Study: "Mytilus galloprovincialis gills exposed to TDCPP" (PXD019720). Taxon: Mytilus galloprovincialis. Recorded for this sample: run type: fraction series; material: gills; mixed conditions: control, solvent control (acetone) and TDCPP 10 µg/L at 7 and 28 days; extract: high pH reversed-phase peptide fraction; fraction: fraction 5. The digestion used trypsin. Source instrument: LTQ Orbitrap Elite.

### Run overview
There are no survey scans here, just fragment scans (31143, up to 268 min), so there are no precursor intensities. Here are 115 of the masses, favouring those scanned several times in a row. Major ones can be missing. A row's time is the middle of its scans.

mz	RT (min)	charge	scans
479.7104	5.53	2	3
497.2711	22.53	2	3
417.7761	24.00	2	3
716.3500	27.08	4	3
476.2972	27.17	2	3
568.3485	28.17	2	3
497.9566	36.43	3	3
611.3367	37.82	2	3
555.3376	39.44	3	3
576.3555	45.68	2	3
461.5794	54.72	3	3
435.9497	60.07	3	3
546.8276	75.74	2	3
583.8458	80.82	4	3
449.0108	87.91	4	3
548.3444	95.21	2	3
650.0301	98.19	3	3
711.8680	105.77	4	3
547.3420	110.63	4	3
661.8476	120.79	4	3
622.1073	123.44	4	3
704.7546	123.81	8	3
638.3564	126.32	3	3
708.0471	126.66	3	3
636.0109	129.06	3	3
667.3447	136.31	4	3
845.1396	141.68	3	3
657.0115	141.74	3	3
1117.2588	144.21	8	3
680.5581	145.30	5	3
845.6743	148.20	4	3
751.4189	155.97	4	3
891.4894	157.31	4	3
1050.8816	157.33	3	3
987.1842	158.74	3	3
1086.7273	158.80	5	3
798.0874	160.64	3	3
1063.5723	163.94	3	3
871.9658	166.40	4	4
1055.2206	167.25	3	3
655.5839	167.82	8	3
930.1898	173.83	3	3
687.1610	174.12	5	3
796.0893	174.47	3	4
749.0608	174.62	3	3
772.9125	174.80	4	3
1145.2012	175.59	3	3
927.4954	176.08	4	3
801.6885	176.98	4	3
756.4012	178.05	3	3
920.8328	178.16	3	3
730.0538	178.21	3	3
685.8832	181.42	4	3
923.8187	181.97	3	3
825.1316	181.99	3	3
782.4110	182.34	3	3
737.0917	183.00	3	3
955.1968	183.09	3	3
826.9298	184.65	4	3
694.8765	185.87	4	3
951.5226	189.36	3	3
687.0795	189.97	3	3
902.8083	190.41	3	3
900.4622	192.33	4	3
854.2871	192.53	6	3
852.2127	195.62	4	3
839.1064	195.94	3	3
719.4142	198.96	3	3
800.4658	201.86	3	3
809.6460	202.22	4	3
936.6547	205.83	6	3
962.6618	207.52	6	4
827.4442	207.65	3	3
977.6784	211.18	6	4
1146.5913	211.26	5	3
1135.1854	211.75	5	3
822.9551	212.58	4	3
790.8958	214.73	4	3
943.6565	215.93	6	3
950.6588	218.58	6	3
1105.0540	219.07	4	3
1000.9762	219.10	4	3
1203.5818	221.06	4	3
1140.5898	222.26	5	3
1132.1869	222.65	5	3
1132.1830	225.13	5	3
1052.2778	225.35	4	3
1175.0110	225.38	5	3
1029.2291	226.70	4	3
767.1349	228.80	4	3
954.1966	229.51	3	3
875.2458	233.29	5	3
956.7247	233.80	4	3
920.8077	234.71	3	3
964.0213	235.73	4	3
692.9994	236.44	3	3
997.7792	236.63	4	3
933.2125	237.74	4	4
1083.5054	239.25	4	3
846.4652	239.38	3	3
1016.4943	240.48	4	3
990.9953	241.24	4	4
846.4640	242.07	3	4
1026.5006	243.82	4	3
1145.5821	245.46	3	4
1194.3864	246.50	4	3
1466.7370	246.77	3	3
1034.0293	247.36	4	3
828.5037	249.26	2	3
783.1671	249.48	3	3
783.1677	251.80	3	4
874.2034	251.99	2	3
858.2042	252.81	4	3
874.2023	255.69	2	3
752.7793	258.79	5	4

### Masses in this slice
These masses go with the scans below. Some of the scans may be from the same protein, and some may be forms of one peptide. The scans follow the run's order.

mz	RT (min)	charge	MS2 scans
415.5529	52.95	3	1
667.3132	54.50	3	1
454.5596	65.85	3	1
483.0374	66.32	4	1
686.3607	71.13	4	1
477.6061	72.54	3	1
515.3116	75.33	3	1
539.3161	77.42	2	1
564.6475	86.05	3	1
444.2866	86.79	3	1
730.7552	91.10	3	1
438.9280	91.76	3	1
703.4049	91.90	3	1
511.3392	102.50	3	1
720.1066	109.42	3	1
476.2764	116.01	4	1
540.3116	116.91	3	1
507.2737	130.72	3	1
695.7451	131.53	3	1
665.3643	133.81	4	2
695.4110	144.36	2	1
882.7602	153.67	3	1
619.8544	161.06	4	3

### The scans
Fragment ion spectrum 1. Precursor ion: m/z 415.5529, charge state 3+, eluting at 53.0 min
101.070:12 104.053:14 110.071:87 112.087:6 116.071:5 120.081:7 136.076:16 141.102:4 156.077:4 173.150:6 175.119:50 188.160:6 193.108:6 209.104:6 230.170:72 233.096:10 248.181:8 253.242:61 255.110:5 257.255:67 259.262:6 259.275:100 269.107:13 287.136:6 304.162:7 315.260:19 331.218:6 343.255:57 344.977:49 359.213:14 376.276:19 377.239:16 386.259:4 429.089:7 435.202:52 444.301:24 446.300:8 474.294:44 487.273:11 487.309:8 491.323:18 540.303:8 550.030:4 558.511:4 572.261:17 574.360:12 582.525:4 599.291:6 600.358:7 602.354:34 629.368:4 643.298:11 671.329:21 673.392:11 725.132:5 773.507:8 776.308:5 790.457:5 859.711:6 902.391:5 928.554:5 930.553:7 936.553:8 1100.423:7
Marked peaks:
ion	m/z
immonium Q	101.070
immonium M	104.053
immonium H	110.071
immonium R-NH3	112.087
y1	175.119
cleaved tag	230.170
y2-NH3	287.136
y2	304.162
a1	315.260
b1	343.255
y3	435.202
a2	446.300
b2	474.294
y4	572.261
a3	574.360
b3	602.354
y5	643.298
b4	673.392
y7	902.391
Ranking:
#1 [TMT6plex]-IMQAHMER, 99%

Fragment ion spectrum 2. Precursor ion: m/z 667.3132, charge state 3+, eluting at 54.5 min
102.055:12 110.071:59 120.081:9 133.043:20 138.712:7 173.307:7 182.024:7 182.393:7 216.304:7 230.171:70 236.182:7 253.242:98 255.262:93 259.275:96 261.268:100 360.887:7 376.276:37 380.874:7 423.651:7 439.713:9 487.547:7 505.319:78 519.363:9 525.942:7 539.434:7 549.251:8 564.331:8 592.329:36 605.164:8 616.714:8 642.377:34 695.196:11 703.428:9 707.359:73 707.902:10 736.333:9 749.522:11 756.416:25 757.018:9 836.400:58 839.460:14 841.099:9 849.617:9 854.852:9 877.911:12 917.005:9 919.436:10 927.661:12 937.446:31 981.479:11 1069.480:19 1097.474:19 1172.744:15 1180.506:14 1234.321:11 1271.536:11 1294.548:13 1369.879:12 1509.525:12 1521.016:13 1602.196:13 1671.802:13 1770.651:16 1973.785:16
Marked peaks:
ion	m/z
immonium E	102.055
immonium H	110.071
immonium F	120.081
immonium C(cam)	133.043
cleaved tag	230.171
y1	376.276
y2	505.319
a3	564.331
b3	592.329
y3	642.377
b4	707.359
y4	756.416
b5	836.400
y5-CH4SO	839.460
b6-H2O	919.436
b6	937.446
a7	1069.480
b7	1097.474
b8-CH4SO	1180.506
Ranking:
#1 [TMT6plex]-SQFDETC[Carbamidomethyl]M[Oxidation]NHEK[TMT6plex], 99%

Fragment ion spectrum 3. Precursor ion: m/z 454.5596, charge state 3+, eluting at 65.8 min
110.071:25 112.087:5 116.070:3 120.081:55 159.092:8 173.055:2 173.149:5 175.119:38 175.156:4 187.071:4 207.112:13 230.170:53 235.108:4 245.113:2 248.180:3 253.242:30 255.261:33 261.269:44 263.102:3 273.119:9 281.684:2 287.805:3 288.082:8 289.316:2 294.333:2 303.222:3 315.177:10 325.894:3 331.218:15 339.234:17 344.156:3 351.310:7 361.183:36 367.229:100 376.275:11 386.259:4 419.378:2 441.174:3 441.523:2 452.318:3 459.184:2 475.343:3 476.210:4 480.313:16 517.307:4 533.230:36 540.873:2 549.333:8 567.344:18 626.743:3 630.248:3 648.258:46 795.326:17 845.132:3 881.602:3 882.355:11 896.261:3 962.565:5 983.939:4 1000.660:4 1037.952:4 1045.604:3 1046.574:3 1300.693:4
Marked peaks:
ion	m/z
immonium H	110.071
immonium R-NH3	112.087
immonium F	120.081
int. DG	173.055
y1	175.119
int. DA	187.071
int. SF-CO	207.112
cleaved tag	230.170
int. SF	235.108
int. FD	263.102
y2-NH3	273.119
int. DGD	288.082
a1	339.234
y3-NH3	344.156
y3	361.183
b1	367.229
a2	452.318
y4-NH3	459.184
y4	476.210
b2	480.313
y5	533.230
b3-H2O	549.333
b3	567.344
y6-H2O	630.248
y6	648.258
y7	795.326
y8	882.355
Ranking:
#1 [TMT6plex]-HLSFDGDADR, 99%

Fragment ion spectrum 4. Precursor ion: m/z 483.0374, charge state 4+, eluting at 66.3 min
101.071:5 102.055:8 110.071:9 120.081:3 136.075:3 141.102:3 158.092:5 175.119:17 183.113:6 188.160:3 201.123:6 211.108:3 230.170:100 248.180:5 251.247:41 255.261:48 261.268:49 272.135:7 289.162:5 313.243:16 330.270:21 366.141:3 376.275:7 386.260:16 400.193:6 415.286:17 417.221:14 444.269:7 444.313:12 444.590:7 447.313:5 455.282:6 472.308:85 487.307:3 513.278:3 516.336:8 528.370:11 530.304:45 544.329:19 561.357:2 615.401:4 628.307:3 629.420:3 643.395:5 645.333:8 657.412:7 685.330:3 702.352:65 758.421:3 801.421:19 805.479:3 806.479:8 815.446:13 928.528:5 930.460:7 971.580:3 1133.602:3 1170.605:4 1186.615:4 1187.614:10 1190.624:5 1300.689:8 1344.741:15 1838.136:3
Marked peaks:
ion	m/z
immonium Q	101.071
immonium E	102.055
y1-NH3	158.092
y1	175.119
cleaved tag	230.170
y2-NH3	272.135
y2	289.162
y3-NH3	400.193
y3	417.221
a2	444.313
b2-NH3	455.282
b2	472.308
y4-NH3	513.278
int. K[TMT6plex]LG	528.370
y4	530.304
int. GK[TMT6plex]E	544.329
y5-NH3	628.307
int. GK[TMT6plex]EV	643.395
y5	645.333
int. LGK[TMT6plex]E	657.412
y6-NH3	685.330
y6	702.352
y7	801.421
y8	930.460
y10	1344.741
Ranking:
#1 NK[TMT6plex]LGK[TMT6plex]EVGDLQNR, 99%

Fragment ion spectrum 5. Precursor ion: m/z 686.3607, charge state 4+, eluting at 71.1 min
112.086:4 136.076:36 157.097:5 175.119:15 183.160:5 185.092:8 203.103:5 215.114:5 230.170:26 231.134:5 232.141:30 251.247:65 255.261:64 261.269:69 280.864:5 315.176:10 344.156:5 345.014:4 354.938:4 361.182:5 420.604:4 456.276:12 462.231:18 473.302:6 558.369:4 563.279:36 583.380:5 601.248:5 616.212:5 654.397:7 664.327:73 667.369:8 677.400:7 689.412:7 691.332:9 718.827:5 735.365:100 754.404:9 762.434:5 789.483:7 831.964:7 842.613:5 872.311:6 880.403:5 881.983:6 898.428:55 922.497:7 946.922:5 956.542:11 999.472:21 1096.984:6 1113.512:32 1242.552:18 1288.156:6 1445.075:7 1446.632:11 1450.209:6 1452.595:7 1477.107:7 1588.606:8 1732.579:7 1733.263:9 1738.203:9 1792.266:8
Marked peaks:
ion	m/z
immonium R-NH3	112.086
immonium Y	136.076
int. SP-CO	157.097
y1	175.119
int. SP	185.092
int. TT	203.103
y2-NH3	215.114
cleaved tag	230.170
y2	232.141
y3-NH3	344.156
y3	361.182
b2-NH3	456.276
y4	462.231
b2	473.302
y5	563.279
int. PAK[TMT6plex]G	583.380
y6	664.327
b4-NH3	667.369
b9^2	677.400
y7	735.365
b5-NH3	754.404
y8-H2O	880.403
y8	898.428
b7-NH3	922.497
y9	999.472
y10	1113.512
y11	1242.552
y13	1446.632
Ranking:
#1 [TMT6plex]-SRPNSPAK[TMT6plex]GFENTYATTTEGR, 99%

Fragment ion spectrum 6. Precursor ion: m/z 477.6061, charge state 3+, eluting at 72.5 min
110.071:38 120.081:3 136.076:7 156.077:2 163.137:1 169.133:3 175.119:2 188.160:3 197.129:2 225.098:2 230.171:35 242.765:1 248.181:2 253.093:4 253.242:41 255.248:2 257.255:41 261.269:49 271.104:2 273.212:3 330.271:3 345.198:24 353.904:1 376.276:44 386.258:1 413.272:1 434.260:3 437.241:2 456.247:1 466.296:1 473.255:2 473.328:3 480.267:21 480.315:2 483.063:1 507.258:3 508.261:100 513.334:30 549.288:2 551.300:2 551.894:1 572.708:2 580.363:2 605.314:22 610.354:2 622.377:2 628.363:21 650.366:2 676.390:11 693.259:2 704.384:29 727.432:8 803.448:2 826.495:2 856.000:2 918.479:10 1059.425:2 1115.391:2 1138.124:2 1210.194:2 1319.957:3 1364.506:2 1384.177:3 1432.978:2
Marked peaks:
ion	m/z
immonium H	110.071
immonium Y	136.076
int. PV-CO	169.133
int. PV	197.129
int. DH-CO	225.098
cleaved tag	230.171
int. DH	253.093
b1	345.198
y1	376.276
a2	480.267
b2	508.261
y2	513.334
b3	605.314
y3-H2O	610.354
y3	628.363
a4	676.390
b4	704.384
y4	727.432
b5	803.448
y5	826.495
b6	918.479
Ranking:
#1 [TMT6plex]-DYPVVDHK[TMT6plex], 99%

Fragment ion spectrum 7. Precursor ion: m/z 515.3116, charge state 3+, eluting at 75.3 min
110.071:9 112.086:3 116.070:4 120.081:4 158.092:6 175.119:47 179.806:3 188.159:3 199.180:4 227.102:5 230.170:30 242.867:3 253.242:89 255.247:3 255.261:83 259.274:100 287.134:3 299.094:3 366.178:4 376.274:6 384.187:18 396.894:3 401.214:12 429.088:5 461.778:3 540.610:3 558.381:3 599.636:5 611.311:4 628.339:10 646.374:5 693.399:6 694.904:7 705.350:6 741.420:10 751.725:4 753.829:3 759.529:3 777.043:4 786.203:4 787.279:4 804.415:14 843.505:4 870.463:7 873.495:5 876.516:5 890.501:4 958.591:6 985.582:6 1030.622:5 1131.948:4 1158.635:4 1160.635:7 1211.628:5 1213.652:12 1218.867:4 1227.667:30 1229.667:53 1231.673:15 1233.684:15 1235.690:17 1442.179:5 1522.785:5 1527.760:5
Marked peaks:
ion	m/z
immonium R-NH3	112.086
y1-NH3	158.092
y1	175.119
cleaved tag	230.170
y2-NH3	287.134
y3-NH3	384.187
y3	401.214
y5-NH3	611.311
y5	628.339
y6	741.420
y7	870.463
b5	1030.622
Ranking:
#1 [TMT6plex]-SK[TMT6plex]EINLPER, 99%

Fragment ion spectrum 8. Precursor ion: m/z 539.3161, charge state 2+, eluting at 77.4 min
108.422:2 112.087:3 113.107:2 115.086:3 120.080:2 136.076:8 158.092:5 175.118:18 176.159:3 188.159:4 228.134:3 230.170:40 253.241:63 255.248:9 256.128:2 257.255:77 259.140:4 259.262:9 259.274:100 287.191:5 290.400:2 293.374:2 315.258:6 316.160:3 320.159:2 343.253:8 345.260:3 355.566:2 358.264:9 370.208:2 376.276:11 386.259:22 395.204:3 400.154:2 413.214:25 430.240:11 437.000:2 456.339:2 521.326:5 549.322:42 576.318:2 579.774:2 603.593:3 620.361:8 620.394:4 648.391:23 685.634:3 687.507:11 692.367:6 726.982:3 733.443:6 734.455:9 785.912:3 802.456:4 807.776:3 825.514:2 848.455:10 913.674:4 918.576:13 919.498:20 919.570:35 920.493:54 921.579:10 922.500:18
Marked peaks:
ion	m/z
immonium R-NH3	112.087
immonium Y	136.076
y1-NH3	158.092
y1	175.118
cleaved tag	230.170
int. PGT	256.128
y2-NH3	259.140
b1	287.191
y3-NH3	316.160
a2	358.264
b2	386.259
y4-NH3	413.214
y4	430.240
a3	521.326
b3	549.322
a4	620.394
b4	648.391
y6	692.367
Ranking:
#1 [TMT6plex]-GVYVPGTR, 85%
#2 another sequence or form, 15%

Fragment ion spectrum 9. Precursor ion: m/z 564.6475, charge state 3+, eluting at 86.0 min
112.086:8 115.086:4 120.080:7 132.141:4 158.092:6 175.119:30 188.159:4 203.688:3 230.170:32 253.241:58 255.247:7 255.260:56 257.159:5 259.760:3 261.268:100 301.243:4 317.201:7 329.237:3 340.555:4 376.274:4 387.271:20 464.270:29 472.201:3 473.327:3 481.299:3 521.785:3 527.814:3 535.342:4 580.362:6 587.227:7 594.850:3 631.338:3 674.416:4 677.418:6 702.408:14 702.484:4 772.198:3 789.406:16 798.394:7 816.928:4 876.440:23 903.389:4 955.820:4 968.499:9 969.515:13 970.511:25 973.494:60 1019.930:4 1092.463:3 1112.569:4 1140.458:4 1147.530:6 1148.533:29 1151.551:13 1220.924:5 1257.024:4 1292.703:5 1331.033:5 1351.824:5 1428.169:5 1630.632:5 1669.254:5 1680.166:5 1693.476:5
Marked peaks:
ion	m/z
immonium R-NH3	112.086
immonium F	120.080
y1-NH3	158.092
y1	175.119
cleaved tag	230.170
y2-NH3	257.159
b1	317.201
y3	387.271
b2	464.270
int. PSGTE	472.201
a3	535.342
int. PSGTED	587.227
y5	631.338
b4-NH3	702.408
y7	789.406
y8	876.440
y9	973.494
y10-NH3	1112.569
Ranking:
#1 [TMT6plex]-SFVRPSGTEDIVR, 99%

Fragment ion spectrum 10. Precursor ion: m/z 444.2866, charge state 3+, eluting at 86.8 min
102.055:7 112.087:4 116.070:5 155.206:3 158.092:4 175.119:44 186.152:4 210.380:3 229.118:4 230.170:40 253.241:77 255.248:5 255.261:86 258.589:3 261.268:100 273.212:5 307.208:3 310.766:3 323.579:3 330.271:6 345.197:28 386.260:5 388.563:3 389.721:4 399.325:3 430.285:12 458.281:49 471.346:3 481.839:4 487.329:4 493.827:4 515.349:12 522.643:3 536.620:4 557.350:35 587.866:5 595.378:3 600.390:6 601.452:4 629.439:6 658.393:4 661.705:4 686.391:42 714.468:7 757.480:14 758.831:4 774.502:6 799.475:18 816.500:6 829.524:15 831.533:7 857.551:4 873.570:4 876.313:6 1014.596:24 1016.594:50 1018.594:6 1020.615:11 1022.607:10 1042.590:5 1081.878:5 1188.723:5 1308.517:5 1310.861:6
Marked peaks:
ion	m/z
immonium E	102.055
immonium R-NH3	112.087
y1-NH3	158.092
y1	175.119
cleaved tag	230.170
b1	345.197
a2	430.285
b2	458.281
y6^2	493.827
y2-NH3	515.349
b3	557.350
int. ELK[TMT6plex]	600.390
a4	658.393
b4	686.391
y4-NH3	757.480
y4	774.502
b5	799.475
y5	873.570
Ranking:
#1 [TMT6plex]-DIVELK[TMT6plex]R, 95%

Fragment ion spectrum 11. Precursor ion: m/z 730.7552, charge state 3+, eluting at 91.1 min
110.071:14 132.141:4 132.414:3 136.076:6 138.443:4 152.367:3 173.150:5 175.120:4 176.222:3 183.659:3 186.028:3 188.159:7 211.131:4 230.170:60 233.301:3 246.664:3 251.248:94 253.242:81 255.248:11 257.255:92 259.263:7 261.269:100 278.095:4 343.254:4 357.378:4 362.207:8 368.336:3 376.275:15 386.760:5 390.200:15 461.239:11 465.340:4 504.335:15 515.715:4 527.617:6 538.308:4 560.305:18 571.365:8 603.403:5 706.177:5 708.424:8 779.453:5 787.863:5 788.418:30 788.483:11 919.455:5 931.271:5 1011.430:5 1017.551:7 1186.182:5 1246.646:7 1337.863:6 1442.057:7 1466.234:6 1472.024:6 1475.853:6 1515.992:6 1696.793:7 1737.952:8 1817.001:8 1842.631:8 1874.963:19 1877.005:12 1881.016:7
Marked peaks:
ion	m/z
cleaved tag	230.170
a1	362.207
y1	376.275
b1	390.200
b2	461.239
y2	504.335
b3	560.305
y3	603.403
b5	788.418
y5	788.483
Ranking:
#1 [TMT6plex]-C[Carbamidomethyl]AVLDEQK[TMT6plex]ANVQK[TMT6plex], 90%

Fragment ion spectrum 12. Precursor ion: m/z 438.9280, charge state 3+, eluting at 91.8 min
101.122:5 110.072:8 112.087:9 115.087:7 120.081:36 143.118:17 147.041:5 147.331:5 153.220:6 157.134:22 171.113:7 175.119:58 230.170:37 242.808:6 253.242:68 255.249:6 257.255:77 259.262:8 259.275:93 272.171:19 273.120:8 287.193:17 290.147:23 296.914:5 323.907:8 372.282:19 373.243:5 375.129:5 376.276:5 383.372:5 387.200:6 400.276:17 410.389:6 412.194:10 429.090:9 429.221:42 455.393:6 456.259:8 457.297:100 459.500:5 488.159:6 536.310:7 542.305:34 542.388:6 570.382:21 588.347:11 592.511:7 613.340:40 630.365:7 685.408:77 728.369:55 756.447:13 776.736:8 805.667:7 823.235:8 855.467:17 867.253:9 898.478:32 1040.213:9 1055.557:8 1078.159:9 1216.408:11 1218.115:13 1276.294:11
Marked peaks:
ion	m/z
immonium R-NH3	112.087
int. LG-CO	143.118
int. LG	171.113
y1	175.119
cleaved tag	230.170
y2-NH3	273.120
b1	287.193
y2	290.147
a2	372.282
b2	400.276
y3-NH3	429.221
int. DAIR	456.259
b3	457.297
y4-NH3	542.305
a4	542.388
b4	570.382
y5-NH3	613.340
y5	630.365
b5	685.408
y6-NH3	728.369
b6	756.447
y8-NH3	898.478
Ranking:
#1 [TMT6plex]-GLGLDAIRDR, 99%

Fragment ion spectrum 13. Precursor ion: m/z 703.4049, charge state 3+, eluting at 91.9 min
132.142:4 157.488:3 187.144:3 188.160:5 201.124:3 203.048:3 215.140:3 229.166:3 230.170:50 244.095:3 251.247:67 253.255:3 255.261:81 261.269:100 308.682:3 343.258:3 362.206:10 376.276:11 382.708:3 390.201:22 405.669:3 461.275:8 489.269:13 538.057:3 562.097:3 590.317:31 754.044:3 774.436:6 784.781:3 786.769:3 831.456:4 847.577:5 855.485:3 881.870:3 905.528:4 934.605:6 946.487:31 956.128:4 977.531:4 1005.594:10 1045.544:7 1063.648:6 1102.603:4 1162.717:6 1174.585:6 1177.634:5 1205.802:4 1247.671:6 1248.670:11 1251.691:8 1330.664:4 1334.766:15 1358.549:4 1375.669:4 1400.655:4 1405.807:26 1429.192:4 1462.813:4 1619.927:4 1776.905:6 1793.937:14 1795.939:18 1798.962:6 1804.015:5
Marked peaks:
ion	m/z
cleaved tag	230.170
int. AGD	244.095
a1	362.206
y1	376.276
b1	390.201
a2	461.275
b2	489.269
b3	590.317
b5	774.436
b6	831.456
y3	847.577
y4	934.605
b7	946.487
b8	1045.544
y5	1063.648
y6	1162.717
b9	1174.585
y8	1334.766
b11	1375.669
y9	1405.807
y11	1619.927
Ranking:
#1 [TMT6plex]-C[Carbamidomethyl]VTIAGDVESNK[TMT6plex]K[TMT6plex], 99%

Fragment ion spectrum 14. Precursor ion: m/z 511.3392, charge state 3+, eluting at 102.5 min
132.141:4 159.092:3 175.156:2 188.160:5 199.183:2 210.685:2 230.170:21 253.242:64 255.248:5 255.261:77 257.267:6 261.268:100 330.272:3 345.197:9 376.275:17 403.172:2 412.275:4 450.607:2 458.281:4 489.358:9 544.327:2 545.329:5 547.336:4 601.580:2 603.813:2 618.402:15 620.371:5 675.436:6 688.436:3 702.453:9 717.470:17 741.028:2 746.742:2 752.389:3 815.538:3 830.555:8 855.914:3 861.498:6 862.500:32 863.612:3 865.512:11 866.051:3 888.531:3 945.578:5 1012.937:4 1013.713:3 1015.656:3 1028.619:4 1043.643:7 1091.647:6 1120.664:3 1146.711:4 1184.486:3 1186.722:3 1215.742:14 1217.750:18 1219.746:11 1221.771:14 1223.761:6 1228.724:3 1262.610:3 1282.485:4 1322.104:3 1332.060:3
Marked peaks:
ion	m/z
cleaved tag	230.170
y1	376.275
y2	489.358
y3	618.402
b2	702.453
y4	717.470
b3	815.538
y5	830.555
y6	945.578
a5	1015.656
b5	1043.643
Ranking:
#1 [TMT6plex]-K[TMT6plex]DIVELK[TMT6plex], 90%

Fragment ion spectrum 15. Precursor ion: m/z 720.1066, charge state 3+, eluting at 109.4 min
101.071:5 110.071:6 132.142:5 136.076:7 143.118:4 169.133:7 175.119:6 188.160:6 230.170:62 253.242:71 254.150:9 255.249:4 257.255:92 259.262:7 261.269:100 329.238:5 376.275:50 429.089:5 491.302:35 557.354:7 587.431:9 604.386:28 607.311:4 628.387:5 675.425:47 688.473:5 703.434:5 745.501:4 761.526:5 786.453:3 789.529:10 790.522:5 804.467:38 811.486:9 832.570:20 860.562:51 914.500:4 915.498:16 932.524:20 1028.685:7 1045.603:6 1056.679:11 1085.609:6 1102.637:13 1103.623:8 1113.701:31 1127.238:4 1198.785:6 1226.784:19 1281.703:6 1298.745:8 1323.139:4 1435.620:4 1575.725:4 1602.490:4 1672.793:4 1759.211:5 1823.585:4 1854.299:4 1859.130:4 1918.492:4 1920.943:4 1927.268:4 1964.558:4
Marked peaks:
ion	m/z
immonium Q	101.071
cleaved tag	230.170
int. PVG	254.150
y1	376.275
y2	491.302
b7^2	557.354
b1	587.431
y3	604.386
y4	675.425
b2	688.473
a3	761.526
y13^2	786.453
b3	789.529
y5	804.467
a4	832.570
b4	860.562
y6-NH3	915.498
y6	932.524
a6	1028.685
y7	1045.603
b6	1056.679
y8-NH3	1085.609
y8	1102.637
b7	1113.701
a8	1198.785
b8	1226.784
y10	1298.745
Ranking:
#1 [TMT6plex]-K[TMT6plex]TTAPVGLQEAIDK[TMT6plex], 99%

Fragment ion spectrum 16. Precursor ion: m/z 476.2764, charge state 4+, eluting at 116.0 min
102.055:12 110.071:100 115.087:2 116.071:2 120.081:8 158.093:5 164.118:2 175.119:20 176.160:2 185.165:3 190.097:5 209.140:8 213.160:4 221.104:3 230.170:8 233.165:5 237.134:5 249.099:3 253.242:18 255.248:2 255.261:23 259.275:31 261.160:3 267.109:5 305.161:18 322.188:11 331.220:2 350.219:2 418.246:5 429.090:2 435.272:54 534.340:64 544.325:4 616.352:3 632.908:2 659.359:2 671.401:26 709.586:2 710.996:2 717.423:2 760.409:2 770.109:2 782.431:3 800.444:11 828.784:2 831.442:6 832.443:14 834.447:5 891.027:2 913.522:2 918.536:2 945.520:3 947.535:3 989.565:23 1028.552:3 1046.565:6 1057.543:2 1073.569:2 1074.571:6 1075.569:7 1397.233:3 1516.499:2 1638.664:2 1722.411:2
Marked peaks:
ion	m/z
immonium E	102.055
immonium H	110.071
immonium F	120.081
y1-NH3	158.093
y1	175.119
int. VL-CO	185.165
int. HV-CO	209.140
int. VL	213.160
cleaved tag	230.170
int. LF-CO	233.165
int. HV	237.134
int. EH-H2O	249.099
int. LF	261.160
int. EH	267.109
y2-NH3	305.161
y2	322.188
b1	331.220
int. HVL	350.219
y3-NH3	418.246
y3	435.272
y4	534.340
b7^2	616.352
int. K[TMT6plex]GED	659.359
y5	671.401
y6-H2O	782.431
y6	800.444
y7	913.522
b5	989.565
y8	1028.552
Ranking:
#1 [TMT6plex]-TK[TMT6plex]GEDLEHVLFR, 99%

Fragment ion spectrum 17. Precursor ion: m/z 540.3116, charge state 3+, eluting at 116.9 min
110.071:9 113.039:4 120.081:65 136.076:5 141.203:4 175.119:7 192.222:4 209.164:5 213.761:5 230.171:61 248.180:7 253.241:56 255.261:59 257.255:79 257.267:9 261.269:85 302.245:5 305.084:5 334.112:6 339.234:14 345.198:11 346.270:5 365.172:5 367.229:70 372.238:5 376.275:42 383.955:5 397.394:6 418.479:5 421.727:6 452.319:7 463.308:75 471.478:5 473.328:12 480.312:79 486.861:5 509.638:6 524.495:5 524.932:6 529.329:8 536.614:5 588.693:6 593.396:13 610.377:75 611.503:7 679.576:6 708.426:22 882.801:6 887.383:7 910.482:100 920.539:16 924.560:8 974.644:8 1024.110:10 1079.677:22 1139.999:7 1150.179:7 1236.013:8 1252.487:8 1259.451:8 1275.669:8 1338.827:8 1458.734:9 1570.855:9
Marked peaks:
ion	m/z
immonium H	110.071
immonium F	120.081
cleaved tag	230.171
a1	339.234
b1	367.229
y1	376.275
a2	452.319
y2	463.308
b2	480.312
b3	593.396
y3	610.377
b4	708.426
b6	910.482
Ranking:
#1 [TMT6plex]-HLIDSDVFSK[TMT6plex], 99%

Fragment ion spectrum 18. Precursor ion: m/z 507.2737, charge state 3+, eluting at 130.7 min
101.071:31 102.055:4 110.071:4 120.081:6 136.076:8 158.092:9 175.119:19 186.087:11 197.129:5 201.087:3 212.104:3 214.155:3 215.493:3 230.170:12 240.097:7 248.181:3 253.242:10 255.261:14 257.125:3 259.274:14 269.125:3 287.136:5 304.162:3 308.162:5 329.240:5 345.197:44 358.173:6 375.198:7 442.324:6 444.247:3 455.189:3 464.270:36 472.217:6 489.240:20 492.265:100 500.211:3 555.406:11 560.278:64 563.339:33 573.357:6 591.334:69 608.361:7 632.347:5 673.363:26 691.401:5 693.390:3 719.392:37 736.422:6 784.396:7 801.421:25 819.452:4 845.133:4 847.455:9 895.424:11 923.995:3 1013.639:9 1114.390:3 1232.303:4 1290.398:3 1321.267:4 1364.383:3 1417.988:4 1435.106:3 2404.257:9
Marked peaks:
ion	m/z
immonium Q	101.071
immonium E	102.055
immonium F	120.081
y1-NH3	158.092
y1	175.119
int. AN	186.087
int. AE	201.087
cleaved tag	230.170
int. QQ	257.125
y2-NH3	287.136
y2	304.162
b1	345.197
y3-NH3	358.173
y3	375.198
a2	464.270
y4-NH3	472.217
y4	489.240
b2	492.265
y5	560.278
a3	563.339
b3	591.334
y6	673.363
a4	691.401
b4	719.392
y7-NH3	784.396
y7	801.421
a5	819.452
b5	847.455
Ranking:
#1 [TMT6plex]-DFVQQLANAER, 99%

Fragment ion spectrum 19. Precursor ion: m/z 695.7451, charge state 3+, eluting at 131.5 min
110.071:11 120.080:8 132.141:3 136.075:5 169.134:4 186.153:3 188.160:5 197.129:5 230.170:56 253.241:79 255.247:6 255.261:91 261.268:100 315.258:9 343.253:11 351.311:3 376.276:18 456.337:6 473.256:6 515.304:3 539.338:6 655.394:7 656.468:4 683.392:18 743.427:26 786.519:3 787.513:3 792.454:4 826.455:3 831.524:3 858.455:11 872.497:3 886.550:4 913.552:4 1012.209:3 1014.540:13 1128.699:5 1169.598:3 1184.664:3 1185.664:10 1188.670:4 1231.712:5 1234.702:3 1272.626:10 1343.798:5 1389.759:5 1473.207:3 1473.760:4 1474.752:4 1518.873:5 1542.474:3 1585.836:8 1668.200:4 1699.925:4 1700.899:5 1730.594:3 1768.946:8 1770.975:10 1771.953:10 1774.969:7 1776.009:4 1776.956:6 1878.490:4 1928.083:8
Marked peaks:
ion	m/z
immonium F	120.080
immonium Y	136.075
cleaved tag	230.170
a1	315.258
b1	343.253
y1	376.276
b2	456.337
y2	539.338
y4	743.427
y5	858.455
y7	1014.540
b6	1128.699
y9	1272.626
Ranking:
#1 [TMT6plex]-ILK[TMT6plex]EEGVN[Deamidated]GFYK[TMT6plex], 99%

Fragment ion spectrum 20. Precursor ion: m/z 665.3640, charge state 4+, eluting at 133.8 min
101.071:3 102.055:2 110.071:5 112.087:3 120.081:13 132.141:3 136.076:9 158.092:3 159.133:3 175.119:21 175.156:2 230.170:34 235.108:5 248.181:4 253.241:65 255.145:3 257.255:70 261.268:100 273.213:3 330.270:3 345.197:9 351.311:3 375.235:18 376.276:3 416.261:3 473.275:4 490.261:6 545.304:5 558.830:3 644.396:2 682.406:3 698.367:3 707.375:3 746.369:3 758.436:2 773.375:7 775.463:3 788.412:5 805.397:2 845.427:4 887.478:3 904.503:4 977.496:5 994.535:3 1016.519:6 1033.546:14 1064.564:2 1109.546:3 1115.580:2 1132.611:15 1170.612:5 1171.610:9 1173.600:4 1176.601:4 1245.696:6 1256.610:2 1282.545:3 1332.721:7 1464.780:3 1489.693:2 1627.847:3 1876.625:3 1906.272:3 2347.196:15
Marked peaks:
ion	m/z
immonium Q	101.071
immonium E	102.055
immonium R-NH3	112.087
immonium F	120.081
y1-NH3	158.092
y1	175.119
cleaved tag	230.170
b4^2	473.275
y3-NH3	644.396
b8-H2O^2	698.367
b8^2	707.375
y4-NH3	758.436
y4	775.463
y5-NH3	887.478
y5	904.503
y6-NH3	1016.519
y6	1033.546
y7-NH3	1115.580
y7	1132.611
y8	1245.696
y9	1332.721
Ranking:
#1 [TMT6plex]-K[TMT6plex]DQDSFFSLVEENK[TMT6plex]ER, 98%

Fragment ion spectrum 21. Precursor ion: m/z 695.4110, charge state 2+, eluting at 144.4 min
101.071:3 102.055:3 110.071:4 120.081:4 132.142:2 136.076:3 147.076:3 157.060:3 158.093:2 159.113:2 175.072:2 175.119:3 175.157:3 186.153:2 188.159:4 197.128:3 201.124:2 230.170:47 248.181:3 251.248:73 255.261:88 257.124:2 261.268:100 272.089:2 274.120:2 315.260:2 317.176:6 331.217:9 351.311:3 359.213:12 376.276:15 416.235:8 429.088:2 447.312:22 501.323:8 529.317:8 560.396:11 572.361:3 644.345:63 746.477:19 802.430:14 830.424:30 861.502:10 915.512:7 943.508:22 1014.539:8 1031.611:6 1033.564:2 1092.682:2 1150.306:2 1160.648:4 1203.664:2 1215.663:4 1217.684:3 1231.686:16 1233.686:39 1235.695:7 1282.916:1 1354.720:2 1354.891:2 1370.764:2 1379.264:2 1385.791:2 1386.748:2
Marked peaks:
ion	m/z
immonium E	102.055
cleaved tag	230.170
a1	331.217
b1	359.213
y1	376.276
b2	416.235
y2	447.312
a3	501.323
b3	529.317
y3	560.396
b4	644.345
y4	746.477
a5	802.430
b5	830.424
y5	861.502
a6	915.512
b6	943.508
b7	1014.539
y7	1031.611
Ranking:
#1 [TMT6plex]-EGLDWIAK[TMT6plex], 99%

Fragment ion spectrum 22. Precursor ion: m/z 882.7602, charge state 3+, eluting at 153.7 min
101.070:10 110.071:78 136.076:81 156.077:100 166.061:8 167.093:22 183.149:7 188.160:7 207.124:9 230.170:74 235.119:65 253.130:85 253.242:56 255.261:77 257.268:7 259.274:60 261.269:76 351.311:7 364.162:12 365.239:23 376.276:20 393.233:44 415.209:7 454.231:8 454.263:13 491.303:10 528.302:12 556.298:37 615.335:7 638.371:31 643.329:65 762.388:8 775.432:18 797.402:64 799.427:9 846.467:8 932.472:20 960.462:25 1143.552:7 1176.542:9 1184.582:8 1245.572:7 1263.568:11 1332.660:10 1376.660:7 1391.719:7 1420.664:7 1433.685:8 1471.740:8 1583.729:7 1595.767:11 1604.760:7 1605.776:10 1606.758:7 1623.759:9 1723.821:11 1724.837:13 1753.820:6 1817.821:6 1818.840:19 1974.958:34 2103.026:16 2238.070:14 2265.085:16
Marked peaks:
ion	m/z
immonium Q	101.070
immonium H	110.071
immonium Y	136.076
y1	156.077
cleaved tag	230.170
y2-H2O	235.119
y2	253.130
y3-NH3	364.162
a1	365.239
b1	393.233
a2	528.302
b2	556.298
a3	615.335
b3	643.329
b5	797.402
a6	932.472
b6	960.462
b8	1176.542
b9-H2O	1245.572
b9	1263.568
b10	1376.660
b11-H2O	1471.740
b12	1604.760
b12 isotope	1605.776
b15	1974.958
b16	2103.026
Ranking:
#1 [TMT6plex]-YYSPGYSESLLDRVDQYQPH, 99%

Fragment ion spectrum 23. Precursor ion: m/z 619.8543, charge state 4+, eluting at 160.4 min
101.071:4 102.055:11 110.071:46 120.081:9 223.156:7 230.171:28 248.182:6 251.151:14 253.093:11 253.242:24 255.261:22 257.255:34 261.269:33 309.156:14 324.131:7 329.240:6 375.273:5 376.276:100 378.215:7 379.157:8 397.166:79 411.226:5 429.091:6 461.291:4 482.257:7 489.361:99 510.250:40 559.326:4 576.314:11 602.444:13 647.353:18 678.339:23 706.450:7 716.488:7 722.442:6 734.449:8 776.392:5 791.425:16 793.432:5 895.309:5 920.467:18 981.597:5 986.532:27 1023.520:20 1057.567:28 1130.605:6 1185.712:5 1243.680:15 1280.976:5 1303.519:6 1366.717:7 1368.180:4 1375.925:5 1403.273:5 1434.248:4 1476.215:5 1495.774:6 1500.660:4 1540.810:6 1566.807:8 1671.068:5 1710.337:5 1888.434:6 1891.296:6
Marked peaks:
ion	m/z
immonium E	102.055
immonium H	110.071
int. HL-CO	223.156
cleaved tag	230.171
int. HL	251.151
int. HD	253.093
int. PPN	309.156
int. HDA	324.131
y1	376.276
b3-H2O	379.157
b3	397.166
int. PALE	411.226
int. PLLH	461.291
a4	482.257
y2	489.361
b4	510.250
int. PLLHD	576.314
y3	602.444
int. PLLHDA	647.353
b6	678.339
y4	716.488
b7	791.425
b8	920.467
b10	1130.605
b11	1243.680
b13	1495.774
b14	1566.807
Ranking:
#1 C[Carbamidomethyl]VHLPALEPLLHDAPPNILK[TMT6plex], 99%

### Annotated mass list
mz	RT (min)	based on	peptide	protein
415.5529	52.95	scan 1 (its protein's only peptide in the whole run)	[TMT6plex]-IMQAHMER	Uncharacterized protein (A0A8B6D1Q3) (rests on one peptide)
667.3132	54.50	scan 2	[TMT6plex]-SQFDETC[Carbamidomethyl]M[Oxidation]NHEK[TMT6plex]	Rootletin (A0A8B6DTX0)
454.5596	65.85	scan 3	[TMT6plex]-HLSFDGDADR	Phosphoacetylglucosamine mutase (A0A8B6DE11)
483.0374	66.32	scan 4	NK[TMT6plex]LGK[TMT6plex]EVGDLQNR	Rootletin (A0A8B6DTX0)
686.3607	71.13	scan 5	[TMT6plex]-SRPNSPAK[TMT6plex]GFENTYATTTEGR	Rootletin (A0A8B6DTX0)
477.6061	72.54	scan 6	[TMT6plex]-DYPVVDHK[TMT6plex]	Succinate dehydrogenase (Ubiquinone) flavoprotein subunit (A0A8B6D2H6)
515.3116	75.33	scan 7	[TMT6plex]-SK[TMT6plex]EINLPER	RNA-binding protein Nova (A0A8B6DHI6)
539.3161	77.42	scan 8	[TMT6plex]-GVYVPGTR	RNA-binding protein Nova (A0A8B6DHI6)
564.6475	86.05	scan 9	[TMT6plex]-SFVRPSGTEDIVR	Phosphoacetylglucosamine mutase (A0A8B6DE11)
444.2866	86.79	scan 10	[TMT6plex]-DIVELK[TMT6plex]R	Rootletin (A0A8B6DTX0)
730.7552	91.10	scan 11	[TMT6plex]-C[Carbamidomethyl]AVLDEQK[TMT6plex]ANVQK[TMT6plex]	Rootletin (A0A8B6DTX0)
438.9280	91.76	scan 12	[TMT6plex]-GLGLDAIRDR	ADP-ribosylation factor-like protein 3 (A0A8B6ELF4)
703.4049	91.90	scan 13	[TMT6plex]-C[Carbamidomethyl]VTIAGDVESNK[TMT6plex]K[TMT6plex]	RNA-binding protein Nova (A0A8B6DHI6)
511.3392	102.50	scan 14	[TMT6plex]-K[TMT6plex]DIVELK[TMT6plex]	Rootletin (A0A8B6DTX0)
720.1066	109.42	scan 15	[TMT6plex]-K[TMT6plex]TTAPVGLQEAIDK[TMT6plex]	Phosphoacetylglucosamine mutase (A0A8B6DE11)
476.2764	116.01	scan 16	[TMT6plex]-TK[TMT6plex]GEDLEHVLFR	Phosphoacetylglucosamine mutase (A0A8B6DE11)
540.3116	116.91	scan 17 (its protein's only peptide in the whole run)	[TMT6plex]-HLIDSDVFSK[TMT6plex]	C2 domain-containing protein (A0A8B6EBS6) (rests on one peptide)
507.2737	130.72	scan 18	[TMT6plex]-DFVQQLANAER	Rootletin (A0A8B6DTX0)
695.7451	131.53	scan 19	[TMT6plex]-ILK[TMT6plex]EEGVN[Deamidated]GFYK[TMT6plex]	Solute carrier family 25 (Mitochondrial phosphate transporter), member 3 (A0A8B6FIW7)
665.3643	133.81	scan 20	[TMT6plex]-K[TMT6plex]DQDSFFSLVEENK[TMT6plex]ER	Transporter (A0A8B6D558)
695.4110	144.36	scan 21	[TMT6plex]-EGLDWIAK[TMT6plex]	ADP-ribosylation factor-like protein 3 (A0A8B6ELF4)
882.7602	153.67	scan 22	[TMT6plex]-YYSPGYSESLLDRVDQYQPH	Sperm-associated antigen 6 (A0A8B6GL71)
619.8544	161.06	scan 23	C[Carbamidomethyl]VHLPALEPLLHDAPPNILK[TMT6plex]	Sperm-associated antigen 6 (A0A8B6GL71)

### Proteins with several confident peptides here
- Scans 2, 4, 5, 10, 11, 14 and 18: 7 peptides of Rootletin (MGAL_10B030738, A0A8B6DTX0). These scans cover residues 1161-1172, 1235-1242, 1286-1298, 1336-1348, 1506-1526 and 1573-1583 of its 1630 residues.
- Scans 3, 9, 15 and 16: 4 peptides of Phosphoacetylglucosamine mutase (MGAL_10B002635, A0A8B6DE11). These scans cover residues 82-93, 322-331, 522-535 and 545-557 of its 591 residues.
- Scans 7, 8 and 13: 3 peptides of RNA-binding protein Nova (MGAL_10B056144, A0A8B6DHI6). These scans cover residues 177-198 and 560-567 of its 604 residues.
- Scans 12 and 21: 2 peptides of ADP-ribosylation factor-like protein 3 (MGAL_10B044394, A0A8B6ELF4). These scans cover residues 142-151 and 168-175 of its 180 residues.
- Scans 22 and 23: 2 peptides of Sperm-associated antigen 6 (MGAL_10B072896, A0A8B6GL71). These scans cover residues 411-430 and 488-507 of its 507 residues.